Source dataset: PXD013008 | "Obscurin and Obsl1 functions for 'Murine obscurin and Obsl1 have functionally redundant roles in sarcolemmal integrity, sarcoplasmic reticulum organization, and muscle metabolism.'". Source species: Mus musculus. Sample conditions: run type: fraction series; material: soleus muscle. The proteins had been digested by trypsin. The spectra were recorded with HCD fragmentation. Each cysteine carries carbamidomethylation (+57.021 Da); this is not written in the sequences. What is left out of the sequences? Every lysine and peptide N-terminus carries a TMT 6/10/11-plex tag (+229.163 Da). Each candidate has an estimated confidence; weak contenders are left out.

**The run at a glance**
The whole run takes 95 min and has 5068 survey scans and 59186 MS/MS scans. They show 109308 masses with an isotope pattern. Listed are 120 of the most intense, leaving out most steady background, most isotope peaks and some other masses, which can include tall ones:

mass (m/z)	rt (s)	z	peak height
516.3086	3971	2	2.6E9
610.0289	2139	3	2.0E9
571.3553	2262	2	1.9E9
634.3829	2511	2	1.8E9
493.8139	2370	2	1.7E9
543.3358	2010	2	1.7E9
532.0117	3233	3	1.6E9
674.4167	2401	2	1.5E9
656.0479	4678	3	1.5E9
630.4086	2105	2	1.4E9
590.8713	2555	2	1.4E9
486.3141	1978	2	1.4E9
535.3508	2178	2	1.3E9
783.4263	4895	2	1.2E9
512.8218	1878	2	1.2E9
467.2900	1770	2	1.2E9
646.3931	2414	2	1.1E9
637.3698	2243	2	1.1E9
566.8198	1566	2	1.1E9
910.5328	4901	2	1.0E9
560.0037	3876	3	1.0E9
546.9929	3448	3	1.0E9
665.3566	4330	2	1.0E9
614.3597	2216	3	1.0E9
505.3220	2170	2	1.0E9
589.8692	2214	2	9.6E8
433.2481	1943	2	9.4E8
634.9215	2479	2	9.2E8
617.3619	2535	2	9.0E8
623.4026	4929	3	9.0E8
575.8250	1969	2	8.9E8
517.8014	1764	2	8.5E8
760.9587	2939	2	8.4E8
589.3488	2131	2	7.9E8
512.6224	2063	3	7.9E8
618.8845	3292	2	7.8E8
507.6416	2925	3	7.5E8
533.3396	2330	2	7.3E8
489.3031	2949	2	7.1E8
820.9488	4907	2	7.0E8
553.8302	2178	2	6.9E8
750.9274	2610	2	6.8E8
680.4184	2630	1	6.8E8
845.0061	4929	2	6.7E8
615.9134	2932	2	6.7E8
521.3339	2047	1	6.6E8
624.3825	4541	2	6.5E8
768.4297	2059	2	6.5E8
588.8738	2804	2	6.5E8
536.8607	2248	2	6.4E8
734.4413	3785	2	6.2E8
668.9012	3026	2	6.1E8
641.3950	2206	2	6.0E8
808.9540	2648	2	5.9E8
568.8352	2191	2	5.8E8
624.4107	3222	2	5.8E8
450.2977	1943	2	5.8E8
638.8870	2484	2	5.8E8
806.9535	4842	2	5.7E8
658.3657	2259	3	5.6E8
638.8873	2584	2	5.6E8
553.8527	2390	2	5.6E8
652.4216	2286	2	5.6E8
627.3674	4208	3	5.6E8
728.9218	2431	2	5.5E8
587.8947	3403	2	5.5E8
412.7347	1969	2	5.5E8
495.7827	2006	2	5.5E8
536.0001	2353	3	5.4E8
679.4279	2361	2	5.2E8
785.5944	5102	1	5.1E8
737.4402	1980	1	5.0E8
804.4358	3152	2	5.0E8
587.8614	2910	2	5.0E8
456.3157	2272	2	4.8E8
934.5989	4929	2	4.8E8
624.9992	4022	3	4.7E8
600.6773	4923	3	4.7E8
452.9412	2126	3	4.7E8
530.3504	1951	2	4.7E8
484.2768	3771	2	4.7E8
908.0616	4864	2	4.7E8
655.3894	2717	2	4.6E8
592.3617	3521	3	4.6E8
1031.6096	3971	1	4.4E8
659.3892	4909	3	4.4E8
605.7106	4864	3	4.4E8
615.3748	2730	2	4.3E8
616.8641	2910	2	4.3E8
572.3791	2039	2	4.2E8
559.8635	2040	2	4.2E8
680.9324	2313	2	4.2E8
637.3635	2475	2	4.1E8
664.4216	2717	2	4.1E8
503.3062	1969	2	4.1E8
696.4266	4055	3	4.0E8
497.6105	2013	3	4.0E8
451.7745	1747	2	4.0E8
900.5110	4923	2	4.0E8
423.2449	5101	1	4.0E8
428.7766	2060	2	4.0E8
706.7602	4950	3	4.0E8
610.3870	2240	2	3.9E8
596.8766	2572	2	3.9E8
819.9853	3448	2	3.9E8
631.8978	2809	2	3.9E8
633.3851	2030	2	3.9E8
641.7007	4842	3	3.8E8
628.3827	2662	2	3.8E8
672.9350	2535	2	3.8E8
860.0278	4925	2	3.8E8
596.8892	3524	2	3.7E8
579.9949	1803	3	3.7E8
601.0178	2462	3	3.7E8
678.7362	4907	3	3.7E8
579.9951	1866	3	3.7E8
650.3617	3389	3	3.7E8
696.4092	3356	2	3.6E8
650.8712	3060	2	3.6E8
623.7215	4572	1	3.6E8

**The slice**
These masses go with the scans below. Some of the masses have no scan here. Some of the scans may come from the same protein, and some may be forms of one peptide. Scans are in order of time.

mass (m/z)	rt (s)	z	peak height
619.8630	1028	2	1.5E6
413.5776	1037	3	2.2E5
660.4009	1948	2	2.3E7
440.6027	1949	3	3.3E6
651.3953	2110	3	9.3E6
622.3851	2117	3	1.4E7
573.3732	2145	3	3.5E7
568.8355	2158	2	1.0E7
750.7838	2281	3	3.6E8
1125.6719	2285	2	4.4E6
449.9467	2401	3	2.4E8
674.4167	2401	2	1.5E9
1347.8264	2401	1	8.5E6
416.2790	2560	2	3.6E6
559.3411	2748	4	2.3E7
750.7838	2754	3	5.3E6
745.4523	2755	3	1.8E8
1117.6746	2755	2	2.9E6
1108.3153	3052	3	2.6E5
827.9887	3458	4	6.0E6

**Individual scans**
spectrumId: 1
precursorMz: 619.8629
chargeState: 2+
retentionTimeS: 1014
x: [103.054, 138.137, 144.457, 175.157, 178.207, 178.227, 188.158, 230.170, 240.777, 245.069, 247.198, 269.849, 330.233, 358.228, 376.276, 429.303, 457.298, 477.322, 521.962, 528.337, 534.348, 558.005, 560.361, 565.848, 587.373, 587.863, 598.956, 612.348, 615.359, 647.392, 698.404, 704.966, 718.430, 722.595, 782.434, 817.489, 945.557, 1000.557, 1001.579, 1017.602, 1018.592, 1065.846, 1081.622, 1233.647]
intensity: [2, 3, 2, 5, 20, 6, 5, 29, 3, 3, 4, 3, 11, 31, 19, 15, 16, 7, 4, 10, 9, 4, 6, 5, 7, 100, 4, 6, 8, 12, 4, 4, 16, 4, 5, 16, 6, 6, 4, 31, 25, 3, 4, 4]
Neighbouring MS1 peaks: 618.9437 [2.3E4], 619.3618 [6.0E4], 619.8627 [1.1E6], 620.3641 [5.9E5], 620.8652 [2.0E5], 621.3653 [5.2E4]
Fragment matches: 230.170 -> whole tag | 330.233 -> a1 | 358.228 -> b1 | 376.276 -> y1 | 429.303 -> a2 | 457.298 -> b2 | 477.322 -> y2 | 528.337 -> b3 | 560.361 -> y3-CH4SO | 587.373 -> a4 | 587.863 -> precursor-CH4SO²⁺ | 615.359 -> b4 | 647.392 -> y4-CH4SO | 698.404 -> b5-CH4SO | 718.430 -> y5-CH4SO | 782.434 -> y5
First choice: QVASM(ox)TK [99%]

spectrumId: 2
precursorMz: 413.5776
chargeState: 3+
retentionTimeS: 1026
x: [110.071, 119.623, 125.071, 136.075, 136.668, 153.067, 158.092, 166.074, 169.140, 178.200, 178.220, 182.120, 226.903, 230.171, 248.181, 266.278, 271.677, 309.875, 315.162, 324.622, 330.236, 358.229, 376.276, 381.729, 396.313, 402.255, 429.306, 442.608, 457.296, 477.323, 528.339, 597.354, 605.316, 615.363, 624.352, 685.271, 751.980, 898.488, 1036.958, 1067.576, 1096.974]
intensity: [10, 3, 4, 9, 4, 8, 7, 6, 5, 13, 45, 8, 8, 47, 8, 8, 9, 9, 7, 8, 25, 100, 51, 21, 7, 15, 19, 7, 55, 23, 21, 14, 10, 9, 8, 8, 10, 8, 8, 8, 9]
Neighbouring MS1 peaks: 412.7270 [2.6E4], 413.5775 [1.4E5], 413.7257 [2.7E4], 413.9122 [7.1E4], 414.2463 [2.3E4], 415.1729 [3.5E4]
Same neutral mass as scan 1, at another charge and at about the same time. The peaks in common include that scan's b1, b2, b3, b4, y1 and y2.
Fragment matches: 230.171 -> whole tag | 330.236 -> a1 | 358.229 -> b1 | 376.276 -> y1 | 429.306 -> a2 | 457.296 -> b2 | 477.323 -> y2 | 528.339 -> b3 | 597.354 -> b4-H2O | 615.363 -> b4 | 624.352 -> y3
First choice: QVASM(ox)TK [99%]

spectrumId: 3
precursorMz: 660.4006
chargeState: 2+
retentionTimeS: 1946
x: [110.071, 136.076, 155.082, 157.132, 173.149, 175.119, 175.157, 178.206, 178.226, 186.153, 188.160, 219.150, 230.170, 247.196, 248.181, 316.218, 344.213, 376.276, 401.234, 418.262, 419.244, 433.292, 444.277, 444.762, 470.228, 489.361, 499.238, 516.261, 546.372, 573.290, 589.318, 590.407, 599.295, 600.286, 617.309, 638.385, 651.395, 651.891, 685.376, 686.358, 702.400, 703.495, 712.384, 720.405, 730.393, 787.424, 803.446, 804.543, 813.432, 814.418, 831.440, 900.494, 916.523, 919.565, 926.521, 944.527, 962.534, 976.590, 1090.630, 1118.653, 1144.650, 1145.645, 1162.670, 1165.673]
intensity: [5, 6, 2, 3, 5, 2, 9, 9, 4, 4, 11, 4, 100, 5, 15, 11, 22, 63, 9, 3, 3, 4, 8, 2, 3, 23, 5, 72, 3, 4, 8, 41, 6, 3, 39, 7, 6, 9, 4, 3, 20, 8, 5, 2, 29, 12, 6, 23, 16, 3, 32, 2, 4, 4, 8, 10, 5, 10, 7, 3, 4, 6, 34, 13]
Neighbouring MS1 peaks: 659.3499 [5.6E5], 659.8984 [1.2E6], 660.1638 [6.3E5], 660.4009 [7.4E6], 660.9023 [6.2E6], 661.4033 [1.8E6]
Fragment matches: 230.170 -> whole tag | 316.218 -> a1 | 344.213 -> b1 | 376.276 -> y1 | 401.234 -> b2 | 489.361 -> y2 | 499.238 -> b3-NH3 | 516.261 -> b3 | 589.318 -> a4 | 590.407 -> y3 | 599.295 -> b4-H2O | 600.286 -> b4-NH3 | 617.309 -> b4 | 651.395 -> precursor-H2O²⁺ | 651.891 -> precursor-NH3²⁺ | 702.400 -> a5 | 703.495 -> y4 | 712.384 -> b5-H2O | 730.393 -> b5 | 803.446 -> a6 | 804.543 -> y5 | 813.432 -> b6-H2O | 814.418 -> b6-NH3 | 831.440 -> b6 | 919.565 -> y6 | 926.521 -> b7-H2O | 944.527 -> b7 | 976.590 -> y7
First choice: NGDTITIK [99%]

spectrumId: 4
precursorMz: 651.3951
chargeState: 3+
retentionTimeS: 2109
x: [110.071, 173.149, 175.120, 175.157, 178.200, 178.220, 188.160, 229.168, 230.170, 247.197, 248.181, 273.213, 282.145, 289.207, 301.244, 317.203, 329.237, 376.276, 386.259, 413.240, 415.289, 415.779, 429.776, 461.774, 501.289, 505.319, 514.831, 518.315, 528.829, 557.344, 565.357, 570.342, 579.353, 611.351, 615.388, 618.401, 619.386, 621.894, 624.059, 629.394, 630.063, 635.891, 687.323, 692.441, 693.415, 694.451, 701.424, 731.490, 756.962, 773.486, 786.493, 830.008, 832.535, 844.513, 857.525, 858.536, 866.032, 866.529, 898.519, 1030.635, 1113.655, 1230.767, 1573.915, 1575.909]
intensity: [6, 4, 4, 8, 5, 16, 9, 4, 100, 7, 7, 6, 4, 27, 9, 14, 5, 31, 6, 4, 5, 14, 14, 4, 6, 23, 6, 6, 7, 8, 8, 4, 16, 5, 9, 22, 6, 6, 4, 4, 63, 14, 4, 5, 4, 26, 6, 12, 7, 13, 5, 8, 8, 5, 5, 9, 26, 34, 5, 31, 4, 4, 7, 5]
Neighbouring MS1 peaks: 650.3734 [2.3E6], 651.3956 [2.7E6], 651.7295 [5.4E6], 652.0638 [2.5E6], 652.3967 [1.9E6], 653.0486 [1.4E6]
Fragment matches: 230.170 -> whole tag | 289.207 -> a1 | 317.203 -> b1 | 376.276 -> y1 | 413.240 -> internal-PTTI | 461.774 -> b4²⁺ | 501.289 -> b3-CH4SO | 505.319 -> y2 | 611.351 -> b7²⁺ | 618.401 -> y3 | 630.063 -> precursor-CH4SO³⁺ | 694.451 -> y8²⁺ | 731.490 -> y4 | 832.535 -> y5 | 1030.635 -> y7
First choice: SM(ox)TKPTTIIEK [99%]

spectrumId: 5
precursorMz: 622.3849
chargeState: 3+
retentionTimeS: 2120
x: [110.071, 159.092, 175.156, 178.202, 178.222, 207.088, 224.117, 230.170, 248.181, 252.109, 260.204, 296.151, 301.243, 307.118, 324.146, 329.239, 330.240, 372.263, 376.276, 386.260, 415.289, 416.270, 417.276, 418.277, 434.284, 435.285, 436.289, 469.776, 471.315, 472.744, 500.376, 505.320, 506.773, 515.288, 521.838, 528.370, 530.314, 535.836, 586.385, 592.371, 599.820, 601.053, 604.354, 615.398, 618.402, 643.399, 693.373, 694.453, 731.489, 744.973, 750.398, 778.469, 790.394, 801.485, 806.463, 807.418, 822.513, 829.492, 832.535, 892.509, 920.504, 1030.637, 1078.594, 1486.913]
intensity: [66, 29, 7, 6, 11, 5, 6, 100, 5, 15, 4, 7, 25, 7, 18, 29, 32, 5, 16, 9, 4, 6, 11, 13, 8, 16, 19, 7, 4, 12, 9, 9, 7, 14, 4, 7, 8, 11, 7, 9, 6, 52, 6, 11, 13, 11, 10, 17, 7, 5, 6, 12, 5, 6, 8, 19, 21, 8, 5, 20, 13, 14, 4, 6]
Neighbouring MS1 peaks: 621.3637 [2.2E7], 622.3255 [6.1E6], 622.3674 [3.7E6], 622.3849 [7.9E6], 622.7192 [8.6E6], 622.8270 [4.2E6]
Against scan 4, the neutral mass is about 87.03 Da lighter. The peaks in common include scan 4's y1, y2, y3, y4, y5, y7 and y8²⁺.
Fragment matches: 230.170 -> whole tag | 376.276 -> y1 | 505.320 -> y2 | 601.053 -> precursor-CH4SO³⁺ | 618.402 -> y3 | 694.453 -> y8²⁺ | 731.489 -> y4 | 744.973 -> y9²⁺ | 832.535 -> y5 | 1030.637 -> y7
First choice: M(ox)TKPTTIIEK [90%]

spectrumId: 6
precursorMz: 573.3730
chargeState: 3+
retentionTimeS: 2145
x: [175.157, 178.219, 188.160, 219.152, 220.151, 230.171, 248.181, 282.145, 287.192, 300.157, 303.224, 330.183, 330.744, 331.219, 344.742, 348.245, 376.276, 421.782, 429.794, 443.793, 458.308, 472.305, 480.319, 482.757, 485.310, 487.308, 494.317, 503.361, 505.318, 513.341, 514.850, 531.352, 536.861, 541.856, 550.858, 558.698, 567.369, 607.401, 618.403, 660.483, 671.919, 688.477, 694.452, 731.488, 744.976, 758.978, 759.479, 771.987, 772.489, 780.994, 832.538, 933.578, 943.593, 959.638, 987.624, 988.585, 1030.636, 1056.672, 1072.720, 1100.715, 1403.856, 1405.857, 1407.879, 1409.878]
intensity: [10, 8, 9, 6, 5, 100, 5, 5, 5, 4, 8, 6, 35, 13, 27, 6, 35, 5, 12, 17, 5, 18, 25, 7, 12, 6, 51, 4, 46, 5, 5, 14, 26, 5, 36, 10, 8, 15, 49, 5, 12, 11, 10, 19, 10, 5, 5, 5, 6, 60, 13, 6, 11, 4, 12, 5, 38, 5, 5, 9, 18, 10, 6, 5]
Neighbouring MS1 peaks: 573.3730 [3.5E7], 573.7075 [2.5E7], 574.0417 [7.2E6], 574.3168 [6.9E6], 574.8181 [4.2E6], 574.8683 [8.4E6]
Compared with scan 5, the neutral mass is about 147.04 Da lighter. Shared peaks include that scan's y1, y2, y3, y4, y5, y7 and y8²⁺.
Fragment matches: 230.171 -> whole tag | 282.145 -> internal-PTT-H2O | 300.157 -> internal-PTT | 303.224 -> a1 | 331.219 -> b1 | 344.742 -> b2²⁺ | 376.276 -> y1 | 443.793 -> b4²⁺ | 485.310 -> b5-H2O²⁺ | 487.308 -> y2-H2O | 494.317 -> b5²⁺ | 505.318 -> y2 | 541.856 -> b6-H2O²⁺ | 550.858 -> b6²⁺ | 567.369 -> precursor-H2O³⁺ | 607.401 -> b7²⁺ | 618.403 -> y3 | 660.483 -> a2 | 671.919 -> b8²⁺ | 688.477 -> b2 | 694.452 -> y8²⁺ | 731.488 -> y4 | 832.538 -> y5 | 933.578 -> y6 | 987.624 -> b5 | 1030.636 -> y7 | 1072.720 -> a6 | 1100.715 -> b6
First choice: TKPTTIIEK [99%]

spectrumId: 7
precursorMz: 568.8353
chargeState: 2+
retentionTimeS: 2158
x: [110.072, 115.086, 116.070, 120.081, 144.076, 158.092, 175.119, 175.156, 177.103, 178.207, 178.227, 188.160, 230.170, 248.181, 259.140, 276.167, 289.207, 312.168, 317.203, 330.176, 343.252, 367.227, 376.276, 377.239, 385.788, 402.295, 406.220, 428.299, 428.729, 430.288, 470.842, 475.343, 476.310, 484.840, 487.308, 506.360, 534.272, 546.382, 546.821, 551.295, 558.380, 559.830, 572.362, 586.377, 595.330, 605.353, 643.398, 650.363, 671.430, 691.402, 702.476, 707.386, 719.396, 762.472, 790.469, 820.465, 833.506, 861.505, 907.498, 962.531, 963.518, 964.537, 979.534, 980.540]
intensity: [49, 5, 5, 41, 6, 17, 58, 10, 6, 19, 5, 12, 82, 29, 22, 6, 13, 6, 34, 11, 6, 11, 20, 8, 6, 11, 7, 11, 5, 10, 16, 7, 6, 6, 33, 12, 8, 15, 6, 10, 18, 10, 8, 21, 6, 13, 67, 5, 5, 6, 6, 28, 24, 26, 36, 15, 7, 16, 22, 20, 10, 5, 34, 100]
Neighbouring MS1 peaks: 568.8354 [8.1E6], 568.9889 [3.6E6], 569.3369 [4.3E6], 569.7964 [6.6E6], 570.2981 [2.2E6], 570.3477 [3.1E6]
Fragment matches: 120.081 -> F immonium | 158.092 -> y1-NH3 | 175.119 -> y1 | 230.170 -> whole tag | 259.140 -> y2-NH3 | 276.167 -> y2 | 289.207 -> a1 | 317.203 -> b1 | 330.176 -> y3-NH3 | 402.295 -> a2 | 430.288 -> b2 | 487.308 -> b3 | 534.272 -> y5-NH3 | 551.295 -> y5 | 558.380 -> a4 | 559.830 -> precursor-H2O²⁺ | 586.377 -> b4 | 643.398 -> b5 | 650.363 -> y6 | 707.386 -> y7 | 762.472 -> a6 | 790.469 -> b6 | 820.465 -> y8 | 833.506 -> a7 | 861.505 -> b7
First choice: SLGVGFATR [99%]

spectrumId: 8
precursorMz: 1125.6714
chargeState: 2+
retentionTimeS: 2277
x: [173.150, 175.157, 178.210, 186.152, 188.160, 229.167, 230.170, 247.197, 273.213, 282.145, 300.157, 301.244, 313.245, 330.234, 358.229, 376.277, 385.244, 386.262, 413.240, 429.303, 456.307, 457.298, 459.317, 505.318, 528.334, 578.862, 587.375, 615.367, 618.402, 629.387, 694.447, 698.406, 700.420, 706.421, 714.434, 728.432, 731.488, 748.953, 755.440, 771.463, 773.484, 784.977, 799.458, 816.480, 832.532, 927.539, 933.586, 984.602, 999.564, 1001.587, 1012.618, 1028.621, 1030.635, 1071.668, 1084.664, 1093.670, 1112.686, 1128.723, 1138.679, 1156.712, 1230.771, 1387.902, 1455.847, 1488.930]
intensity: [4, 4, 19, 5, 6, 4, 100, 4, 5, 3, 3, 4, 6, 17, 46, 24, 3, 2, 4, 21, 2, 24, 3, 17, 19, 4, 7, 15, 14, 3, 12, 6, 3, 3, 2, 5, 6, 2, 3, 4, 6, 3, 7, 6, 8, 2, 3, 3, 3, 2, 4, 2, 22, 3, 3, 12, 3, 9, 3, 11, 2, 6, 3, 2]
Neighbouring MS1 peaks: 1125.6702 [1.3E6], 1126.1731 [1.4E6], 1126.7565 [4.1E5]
Compared with scan 4, this peptide measures about 298.16 Da heavier. Shared peaks include that scan's y1, y2, y3, y4, y5, y7 and y8²⁺. Shifted by that mass: that scan's b1 to 615.367 (b4 here).
Fragment matches: 230.170 -> whole tag | 282.145 -> internal-PTT-H2O | 300.157 -> internal-PTT | 330.234 -> a1 | 358.229 -> b1 | 376.277 -> y1 | 413.240 -> internal-PTTI | 429.303 -> a2 | 457.298 -> b2 | 505.318 -> y2 | 528.334 -> b3 | 587.375 -> a4 | 615.367 -> b4 | 618.402 -> y3 | 694.447 -> y8²⁺ | 698.406 -> b5-CH4SO | 731.488 -> y4 | 832.532 -> y5 | 933.586 -> y6 | 1012.618 -> y7-H2O | 1030.635 -> y7 | 1093.670 -> precursor-CH4SO²⁺ | 1156.712 -> b7-CH4SO | 1387.902 -> y8 | 1488.930 -> y9
First choice: QVASM(ox)TKPTTIIEK [99%]

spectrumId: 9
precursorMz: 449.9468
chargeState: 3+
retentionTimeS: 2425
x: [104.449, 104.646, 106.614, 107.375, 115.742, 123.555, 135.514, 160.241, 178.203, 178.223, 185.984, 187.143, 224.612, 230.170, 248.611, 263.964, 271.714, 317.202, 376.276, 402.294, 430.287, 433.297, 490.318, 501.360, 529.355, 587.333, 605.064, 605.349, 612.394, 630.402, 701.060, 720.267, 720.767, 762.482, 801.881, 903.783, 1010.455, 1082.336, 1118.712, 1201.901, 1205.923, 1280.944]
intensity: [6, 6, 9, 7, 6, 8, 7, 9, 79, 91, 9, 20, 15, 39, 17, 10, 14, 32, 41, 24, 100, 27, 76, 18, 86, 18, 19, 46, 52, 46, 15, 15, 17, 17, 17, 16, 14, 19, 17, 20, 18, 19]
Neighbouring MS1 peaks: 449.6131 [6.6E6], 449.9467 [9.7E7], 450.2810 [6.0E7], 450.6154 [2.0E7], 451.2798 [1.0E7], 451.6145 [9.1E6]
Fragment matches: 230.170 -> whole tag | 317.202 -> b1 | 376.276 -> y1 | 402.294 -> a2 | 430.287 -> b2 | 433.297 -> y2 | 490.318 -> y3 | 501.360 -> a3 | 529.355 -> b3 | 587.333 -> y4-H2O | 605.349 -> y4 | 612.394 -> b4-H2O | 630.402 -> b4
First choice: SLVTLDGGK [99%]

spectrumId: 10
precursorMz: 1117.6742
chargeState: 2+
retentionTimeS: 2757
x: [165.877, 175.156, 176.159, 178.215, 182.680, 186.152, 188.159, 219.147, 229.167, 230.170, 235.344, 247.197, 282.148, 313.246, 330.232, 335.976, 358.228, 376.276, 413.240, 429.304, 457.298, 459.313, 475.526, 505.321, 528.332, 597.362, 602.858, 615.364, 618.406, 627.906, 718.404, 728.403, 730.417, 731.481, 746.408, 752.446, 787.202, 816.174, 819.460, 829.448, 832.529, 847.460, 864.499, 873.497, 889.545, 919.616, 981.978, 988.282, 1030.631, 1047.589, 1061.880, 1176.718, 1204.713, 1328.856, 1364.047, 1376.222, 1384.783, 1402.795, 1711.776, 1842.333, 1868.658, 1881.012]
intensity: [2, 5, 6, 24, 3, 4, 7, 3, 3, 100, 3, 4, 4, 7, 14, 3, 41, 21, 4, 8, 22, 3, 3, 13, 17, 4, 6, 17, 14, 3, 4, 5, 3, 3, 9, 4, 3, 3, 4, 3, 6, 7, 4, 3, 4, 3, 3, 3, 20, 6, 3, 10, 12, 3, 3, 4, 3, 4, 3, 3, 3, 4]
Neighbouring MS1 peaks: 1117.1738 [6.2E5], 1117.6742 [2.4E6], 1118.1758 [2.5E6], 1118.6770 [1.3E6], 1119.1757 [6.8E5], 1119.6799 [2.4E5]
Relative to scan 8, this peptide measures about 15.99 Da lighter. The peaks in common include that scan's b3, b4, y1, y2, y3, y4, y5 and y7.
Fragment matches: 230.170 -> whole tag | 330.232 -> a1 | 358.228 -> b1 | 376.276 -> y1 | 413.240 -> internal-PTTI | 429.304 -> a2 | 457.298 -> b2 | 459.313 -> internal-TK | 505.321 -> y2 | 528.332 -> b3 | 597.362 -> b4-H2O | 602.858 -> b7²⁺ | 615.364 -> b4 | 618.406 -> y3 | 728.403 -> b5-H2O | 731.481 -> y4 | 746.408 -> b5 | 752.446 -> b10²⁺ | 819.460 -> a6 | 829.448 -> b6-H2O | 832.529 -> y5 | 847.460 -> b6 | 889.545 -> y12²⁺ | 1030.631 -> y7 | 1176.718 -> a7 | 1204.713 -> b7 | 1384.783 -> b9-H2O | 1402.795 -> b9
First choice: QVASMTKPTTIIEK [99%]

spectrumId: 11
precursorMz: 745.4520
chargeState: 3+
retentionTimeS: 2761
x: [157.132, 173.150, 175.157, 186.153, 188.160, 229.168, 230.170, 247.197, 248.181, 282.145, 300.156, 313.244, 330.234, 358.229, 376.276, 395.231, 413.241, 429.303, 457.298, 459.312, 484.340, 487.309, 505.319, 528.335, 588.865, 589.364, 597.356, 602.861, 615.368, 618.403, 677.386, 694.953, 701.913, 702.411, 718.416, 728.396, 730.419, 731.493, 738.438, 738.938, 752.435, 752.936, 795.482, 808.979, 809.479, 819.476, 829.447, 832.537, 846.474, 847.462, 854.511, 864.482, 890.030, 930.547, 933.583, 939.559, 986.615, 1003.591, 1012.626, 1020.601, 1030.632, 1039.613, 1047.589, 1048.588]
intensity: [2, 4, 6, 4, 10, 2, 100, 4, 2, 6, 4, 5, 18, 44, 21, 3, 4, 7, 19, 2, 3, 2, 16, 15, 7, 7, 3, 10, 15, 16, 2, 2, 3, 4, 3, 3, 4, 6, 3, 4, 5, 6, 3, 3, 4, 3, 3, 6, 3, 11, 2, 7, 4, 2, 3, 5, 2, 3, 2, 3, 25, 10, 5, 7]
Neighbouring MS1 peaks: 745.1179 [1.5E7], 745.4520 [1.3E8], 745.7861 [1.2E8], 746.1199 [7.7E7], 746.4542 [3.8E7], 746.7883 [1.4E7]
The same neutral mass as scan 10, in a different charge state and at about the same time. The peaks in common include that scan's b7²⁺, b10²⁺, y1, y2, y3, y4, y5 and y7.
Fragment matches: 230.170 -> whole tag | 282.145 -> internal-PTT-H2O | 300.156 -> internal-PTT | 330.234 -> a1 | 358.229 -> b1 | 376.276 -> y1 | 413.241 -> internal-PTTI | 429.303 -> a2 | 457.298 -> b2 | 459.312 -> internal-TK | 487.309 -> y2-H2O | 505.319 -> y2 | 528.335 -> b3 | 597.356 -> b4-H2O | 602.861 -> b7²⁺ | 615.368 -> b4 | 618.403 -> y3 | 677.386 -> internal-SMTK | 701.913 -> b9²⁺ | 702.411 -> b9²⁺ isotope | 728.396 -> b5-H2O | 731.493 -> y4 | 752.435 -> b10²⁺ | 752.936 -> b10²⁺ isotope | 808.979 -> b11²⁺ | 809.479 -> b11²⁺ isotope | 829.447 -> b6-H2O | 832.537 -> y5 | 847.462 -> b6 | 930.547 -> y13-NH3²⁺ | 933.583 -> y6 | 1012.626 -> y7-H2O | 1030.632 -> y7
First choice: QVASMTKPTTIIEK [99%]

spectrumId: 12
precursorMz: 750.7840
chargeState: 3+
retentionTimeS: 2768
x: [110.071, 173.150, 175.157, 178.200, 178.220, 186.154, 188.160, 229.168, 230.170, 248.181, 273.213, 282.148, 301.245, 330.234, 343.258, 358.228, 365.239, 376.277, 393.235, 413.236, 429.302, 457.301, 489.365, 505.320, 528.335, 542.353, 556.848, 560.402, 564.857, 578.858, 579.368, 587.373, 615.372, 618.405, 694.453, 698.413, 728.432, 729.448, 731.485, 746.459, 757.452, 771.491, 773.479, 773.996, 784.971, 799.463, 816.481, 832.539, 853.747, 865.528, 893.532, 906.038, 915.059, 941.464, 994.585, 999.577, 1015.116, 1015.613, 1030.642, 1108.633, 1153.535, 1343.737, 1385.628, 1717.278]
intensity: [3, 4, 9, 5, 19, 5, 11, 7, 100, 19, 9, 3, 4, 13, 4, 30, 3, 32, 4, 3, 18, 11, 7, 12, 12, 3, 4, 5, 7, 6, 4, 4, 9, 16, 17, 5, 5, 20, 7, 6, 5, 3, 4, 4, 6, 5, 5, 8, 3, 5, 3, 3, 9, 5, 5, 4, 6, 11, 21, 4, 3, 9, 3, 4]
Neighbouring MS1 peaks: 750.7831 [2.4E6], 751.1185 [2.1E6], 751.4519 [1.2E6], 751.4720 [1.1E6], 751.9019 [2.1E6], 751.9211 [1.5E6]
Same neutral mass as scan 8, in a different charge state, but 8 min later. The peaks in common include scan 8's b4, y1, y2, y3, y4, y5, y7 and y8²⁺.
Fragment matches: 230.170 -> whole tag | 330.234 -> a1 | 358.228 -> b1 | 376.277 -> y1 | 429.302 -> a2 | 457.301 -> b2 | 505.320 -> y2 | 528.335 -> b3 | 587.373 -> a4 | 615.372 -> b4 | 618.405 -> y3 | 694.453 -> y8²⁺ | 731.485 -> y4 | 832.539 -> y5 | 1030.642 -> y7
First choice: QVASM(ox)TKPTTIIEK [99%]

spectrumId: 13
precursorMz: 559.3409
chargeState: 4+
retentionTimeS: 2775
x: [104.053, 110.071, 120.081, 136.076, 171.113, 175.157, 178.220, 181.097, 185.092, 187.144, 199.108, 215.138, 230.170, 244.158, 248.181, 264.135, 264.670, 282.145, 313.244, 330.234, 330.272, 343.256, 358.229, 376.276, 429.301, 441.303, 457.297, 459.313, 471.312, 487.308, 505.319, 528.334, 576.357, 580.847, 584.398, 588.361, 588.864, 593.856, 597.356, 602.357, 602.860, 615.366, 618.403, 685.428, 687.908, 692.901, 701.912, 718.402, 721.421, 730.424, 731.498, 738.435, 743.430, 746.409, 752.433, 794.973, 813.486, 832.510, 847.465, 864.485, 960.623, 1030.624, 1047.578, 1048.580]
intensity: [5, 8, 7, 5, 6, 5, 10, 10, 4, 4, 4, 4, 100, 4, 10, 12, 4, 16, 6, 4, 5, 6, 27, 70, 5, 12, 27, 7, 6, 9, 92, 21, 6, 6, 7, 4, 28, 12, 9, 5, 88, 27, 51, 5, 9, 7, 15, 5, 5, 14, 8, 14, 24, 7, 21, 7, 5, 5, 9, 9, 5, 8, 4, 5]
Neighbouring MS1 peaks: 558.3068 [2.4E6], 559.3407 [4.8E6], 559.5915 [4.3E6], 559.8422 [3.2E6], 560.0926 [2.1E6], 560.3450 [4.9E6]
The same neutral mass as scan 11, in a different charge state and at about the same time. The peaks in common include scan 11's b3, b4, b7²⁺, b9²⁺, b10²⁺, y1, y2 and y3.
Fragment matches: 104.053 -> M immonium | 171.113 -> internal-VA | 181.097 -> internal-PT-H2O | 187.144 -> internal-TI-CO | 199.108 -> internal-PT | 215.138 -> internal-TI | 230.170 -> whole tag | 244.158 -> y2-H2O²⁺ | 330.234 -> a1 | 358.229 -> b1 | 376.276 -> y1 | 429.301 -> a2 | 441.303 -> internal-TK-H2O | 457.297 -> b2 | 459.313 -> internal-TK | 487.308 -> y2-H2O | 505.319 -> y2 | 528.334 -> b3 | 593.856 -> b7-H2O²⁺ | 597.356 -> b4-H2O | 602.860 -> b7²⁺ | 615.366 -> b4 | 618.403 -> y3 | 692.901 -> b9-H2O²⁺ | 701.912 -> b9²⁺ | 743.430 -> b10-H2O²⁺ | 746.409 -> b5 | 752.433 -> b10²⁺
First choice: QVASMTKPTTIIEK [99%]

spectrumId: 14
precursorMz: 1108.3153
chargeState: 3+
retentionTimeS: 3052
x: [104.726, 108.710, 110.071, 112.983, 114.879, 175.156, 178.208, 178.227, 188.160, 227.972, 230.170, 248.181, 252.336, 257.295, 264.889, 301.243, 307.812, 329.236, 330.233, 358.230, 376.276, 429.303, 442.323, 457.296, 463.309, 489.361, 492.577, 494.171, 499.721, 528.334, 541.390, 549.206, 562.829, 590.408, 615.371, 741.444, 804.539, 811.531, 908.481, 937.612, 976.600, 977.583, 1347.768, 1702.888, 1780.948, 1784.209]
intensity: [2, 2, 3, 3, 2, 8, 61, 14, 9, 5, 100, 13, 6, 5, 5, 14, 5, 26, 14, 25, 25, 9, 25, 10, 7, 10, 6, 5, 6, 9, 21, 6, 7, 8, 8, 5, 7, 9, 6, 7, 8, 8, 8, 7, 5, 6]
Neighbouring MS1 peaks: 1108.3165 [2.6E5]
Compared with scan 12, the neutral mass is about 1072.59 Da heavier. Shared peaks include scan 12's b1, b2, b3, b4 and y1.
Fragment matches: 230.170 -> whole tag | 330.233 -> a1 | 358.230 -> b1 | 376.276 -> y1 | 429.303 -> a2 | 457.296 -> b2 | 489.361 -> y2 | 528.334 -> b3 | 590.408 -> y3 | 615.371 -> b4 | 804.539 -> y5 | 976.600 -> y7
First choice: QVASM(ox)TKPTTIIEKN(deam)GDTITIK [90%]

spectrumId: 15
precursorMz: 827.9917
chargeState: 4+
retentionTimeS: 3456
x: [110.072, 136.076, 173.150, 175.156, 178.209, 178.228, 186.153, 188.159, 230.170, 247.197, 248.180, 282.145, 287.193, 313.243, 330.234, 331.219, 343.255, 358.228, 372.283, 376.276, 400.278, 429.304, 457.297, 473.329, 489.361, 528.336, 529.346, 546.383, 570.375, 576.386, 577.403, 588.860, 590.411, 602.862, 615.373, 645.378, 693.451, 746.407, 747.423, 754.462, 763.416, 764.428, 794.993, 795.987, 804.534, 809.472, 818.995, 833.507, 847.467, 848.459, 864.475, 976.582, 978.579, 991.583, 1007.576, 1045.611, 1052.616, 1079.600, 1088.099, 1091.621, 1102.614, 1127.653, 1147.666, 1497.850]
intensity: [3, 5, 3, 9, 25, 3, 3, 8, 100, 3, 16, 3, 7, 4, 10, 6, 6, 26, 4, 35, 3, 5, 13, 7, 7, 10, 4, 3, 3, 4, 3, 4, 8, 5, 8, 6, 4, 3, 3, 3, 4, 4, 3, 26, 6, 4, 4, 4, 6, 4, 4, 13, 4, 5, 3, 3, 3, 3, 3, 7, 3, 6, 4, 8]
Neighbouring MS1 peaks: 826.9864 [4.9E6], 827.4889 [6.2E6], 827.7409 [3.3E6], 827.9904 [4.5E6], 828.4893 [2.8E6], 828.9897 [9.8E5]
Fragment matches: 230.170 -> whole tag | 287.193 -> y3-NH3²⁺ | 330.234 -> a1 | 358.228 -> b1 | 376.276 -> y1 | 429.304 -> a2 | 457.297 -> b2 | 489.361 -> y2 | 528.336 -> b3 | 590.411 -> y3 | 602.862 -> b7²⁺ | 615.373 -> b4 | 746.407 -> b5 | 804.534 -> y5 | 847.467 -> b6 | 976.582 -> y7 | 1091.621 -> y8
First choice: QVASMTKPTTIIEKN(deam)GDTITIK picked at isotope +2 [90%]

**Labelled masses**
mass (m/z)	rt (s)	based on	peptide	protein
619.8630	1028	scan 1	QVASM(ox)TK	Fabp3
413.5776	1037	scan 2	QVASM(ox)TK	Fabp3
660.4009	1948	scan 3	NGDTITIK	Fabp3
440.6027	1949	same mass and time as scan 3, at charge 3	NGDTITIK	Fabp3
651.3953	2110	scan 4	SM(ox)TKPTTIIEK	Fabp3
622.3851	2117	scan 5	M(ox)TKPTTIIEK	Fabp3
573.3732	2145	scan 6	TKPTTIIEK	Fabp3
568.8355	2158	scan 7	SLGVGFATR	Fabp3
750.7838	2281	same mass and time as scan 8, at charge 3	QVASM(ox)TKPTTIIEK	Fabp3
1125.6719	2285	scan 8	QVASM(ox)TKPTTIIEK	Fabp3
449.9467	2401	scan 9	SLVTLDGGK	Fabp3
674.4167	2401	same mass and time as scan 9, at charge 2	SLVTLDGGK	Fabp3
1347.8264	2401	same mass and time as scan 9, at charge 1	SLVTLDGGK	Fabp3
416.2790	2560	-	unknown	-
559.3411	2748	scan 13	QVASMTKPTTIIEK	Fabp3
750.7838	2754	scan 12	QVASM(ox)TKPTTIIEK	Fabp3
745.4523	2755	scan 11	QVASMTKPTTIIEK	Fabp3
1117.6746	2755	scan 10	QVASMTKPTTIIEK	Fabp3
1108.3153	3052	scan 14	QVASM(ox)TKPTTIIEKN(deam)GDTITIK	Fabp3
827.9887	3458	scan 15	QVASMTKPTTIIEKN(deam)GDTITIK picked at isotope +2	Fabp3

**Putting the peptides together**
- Scans 1, 2, 3, 4, 5, 6, 7, 8, 9, 10, 11, 12, 13, 14 and 15: 9 peptides of Fatty acid-binding protein, heart (Fabp3, P11404). These scans cover residues 23-53 and 83-91 of its 133 residues.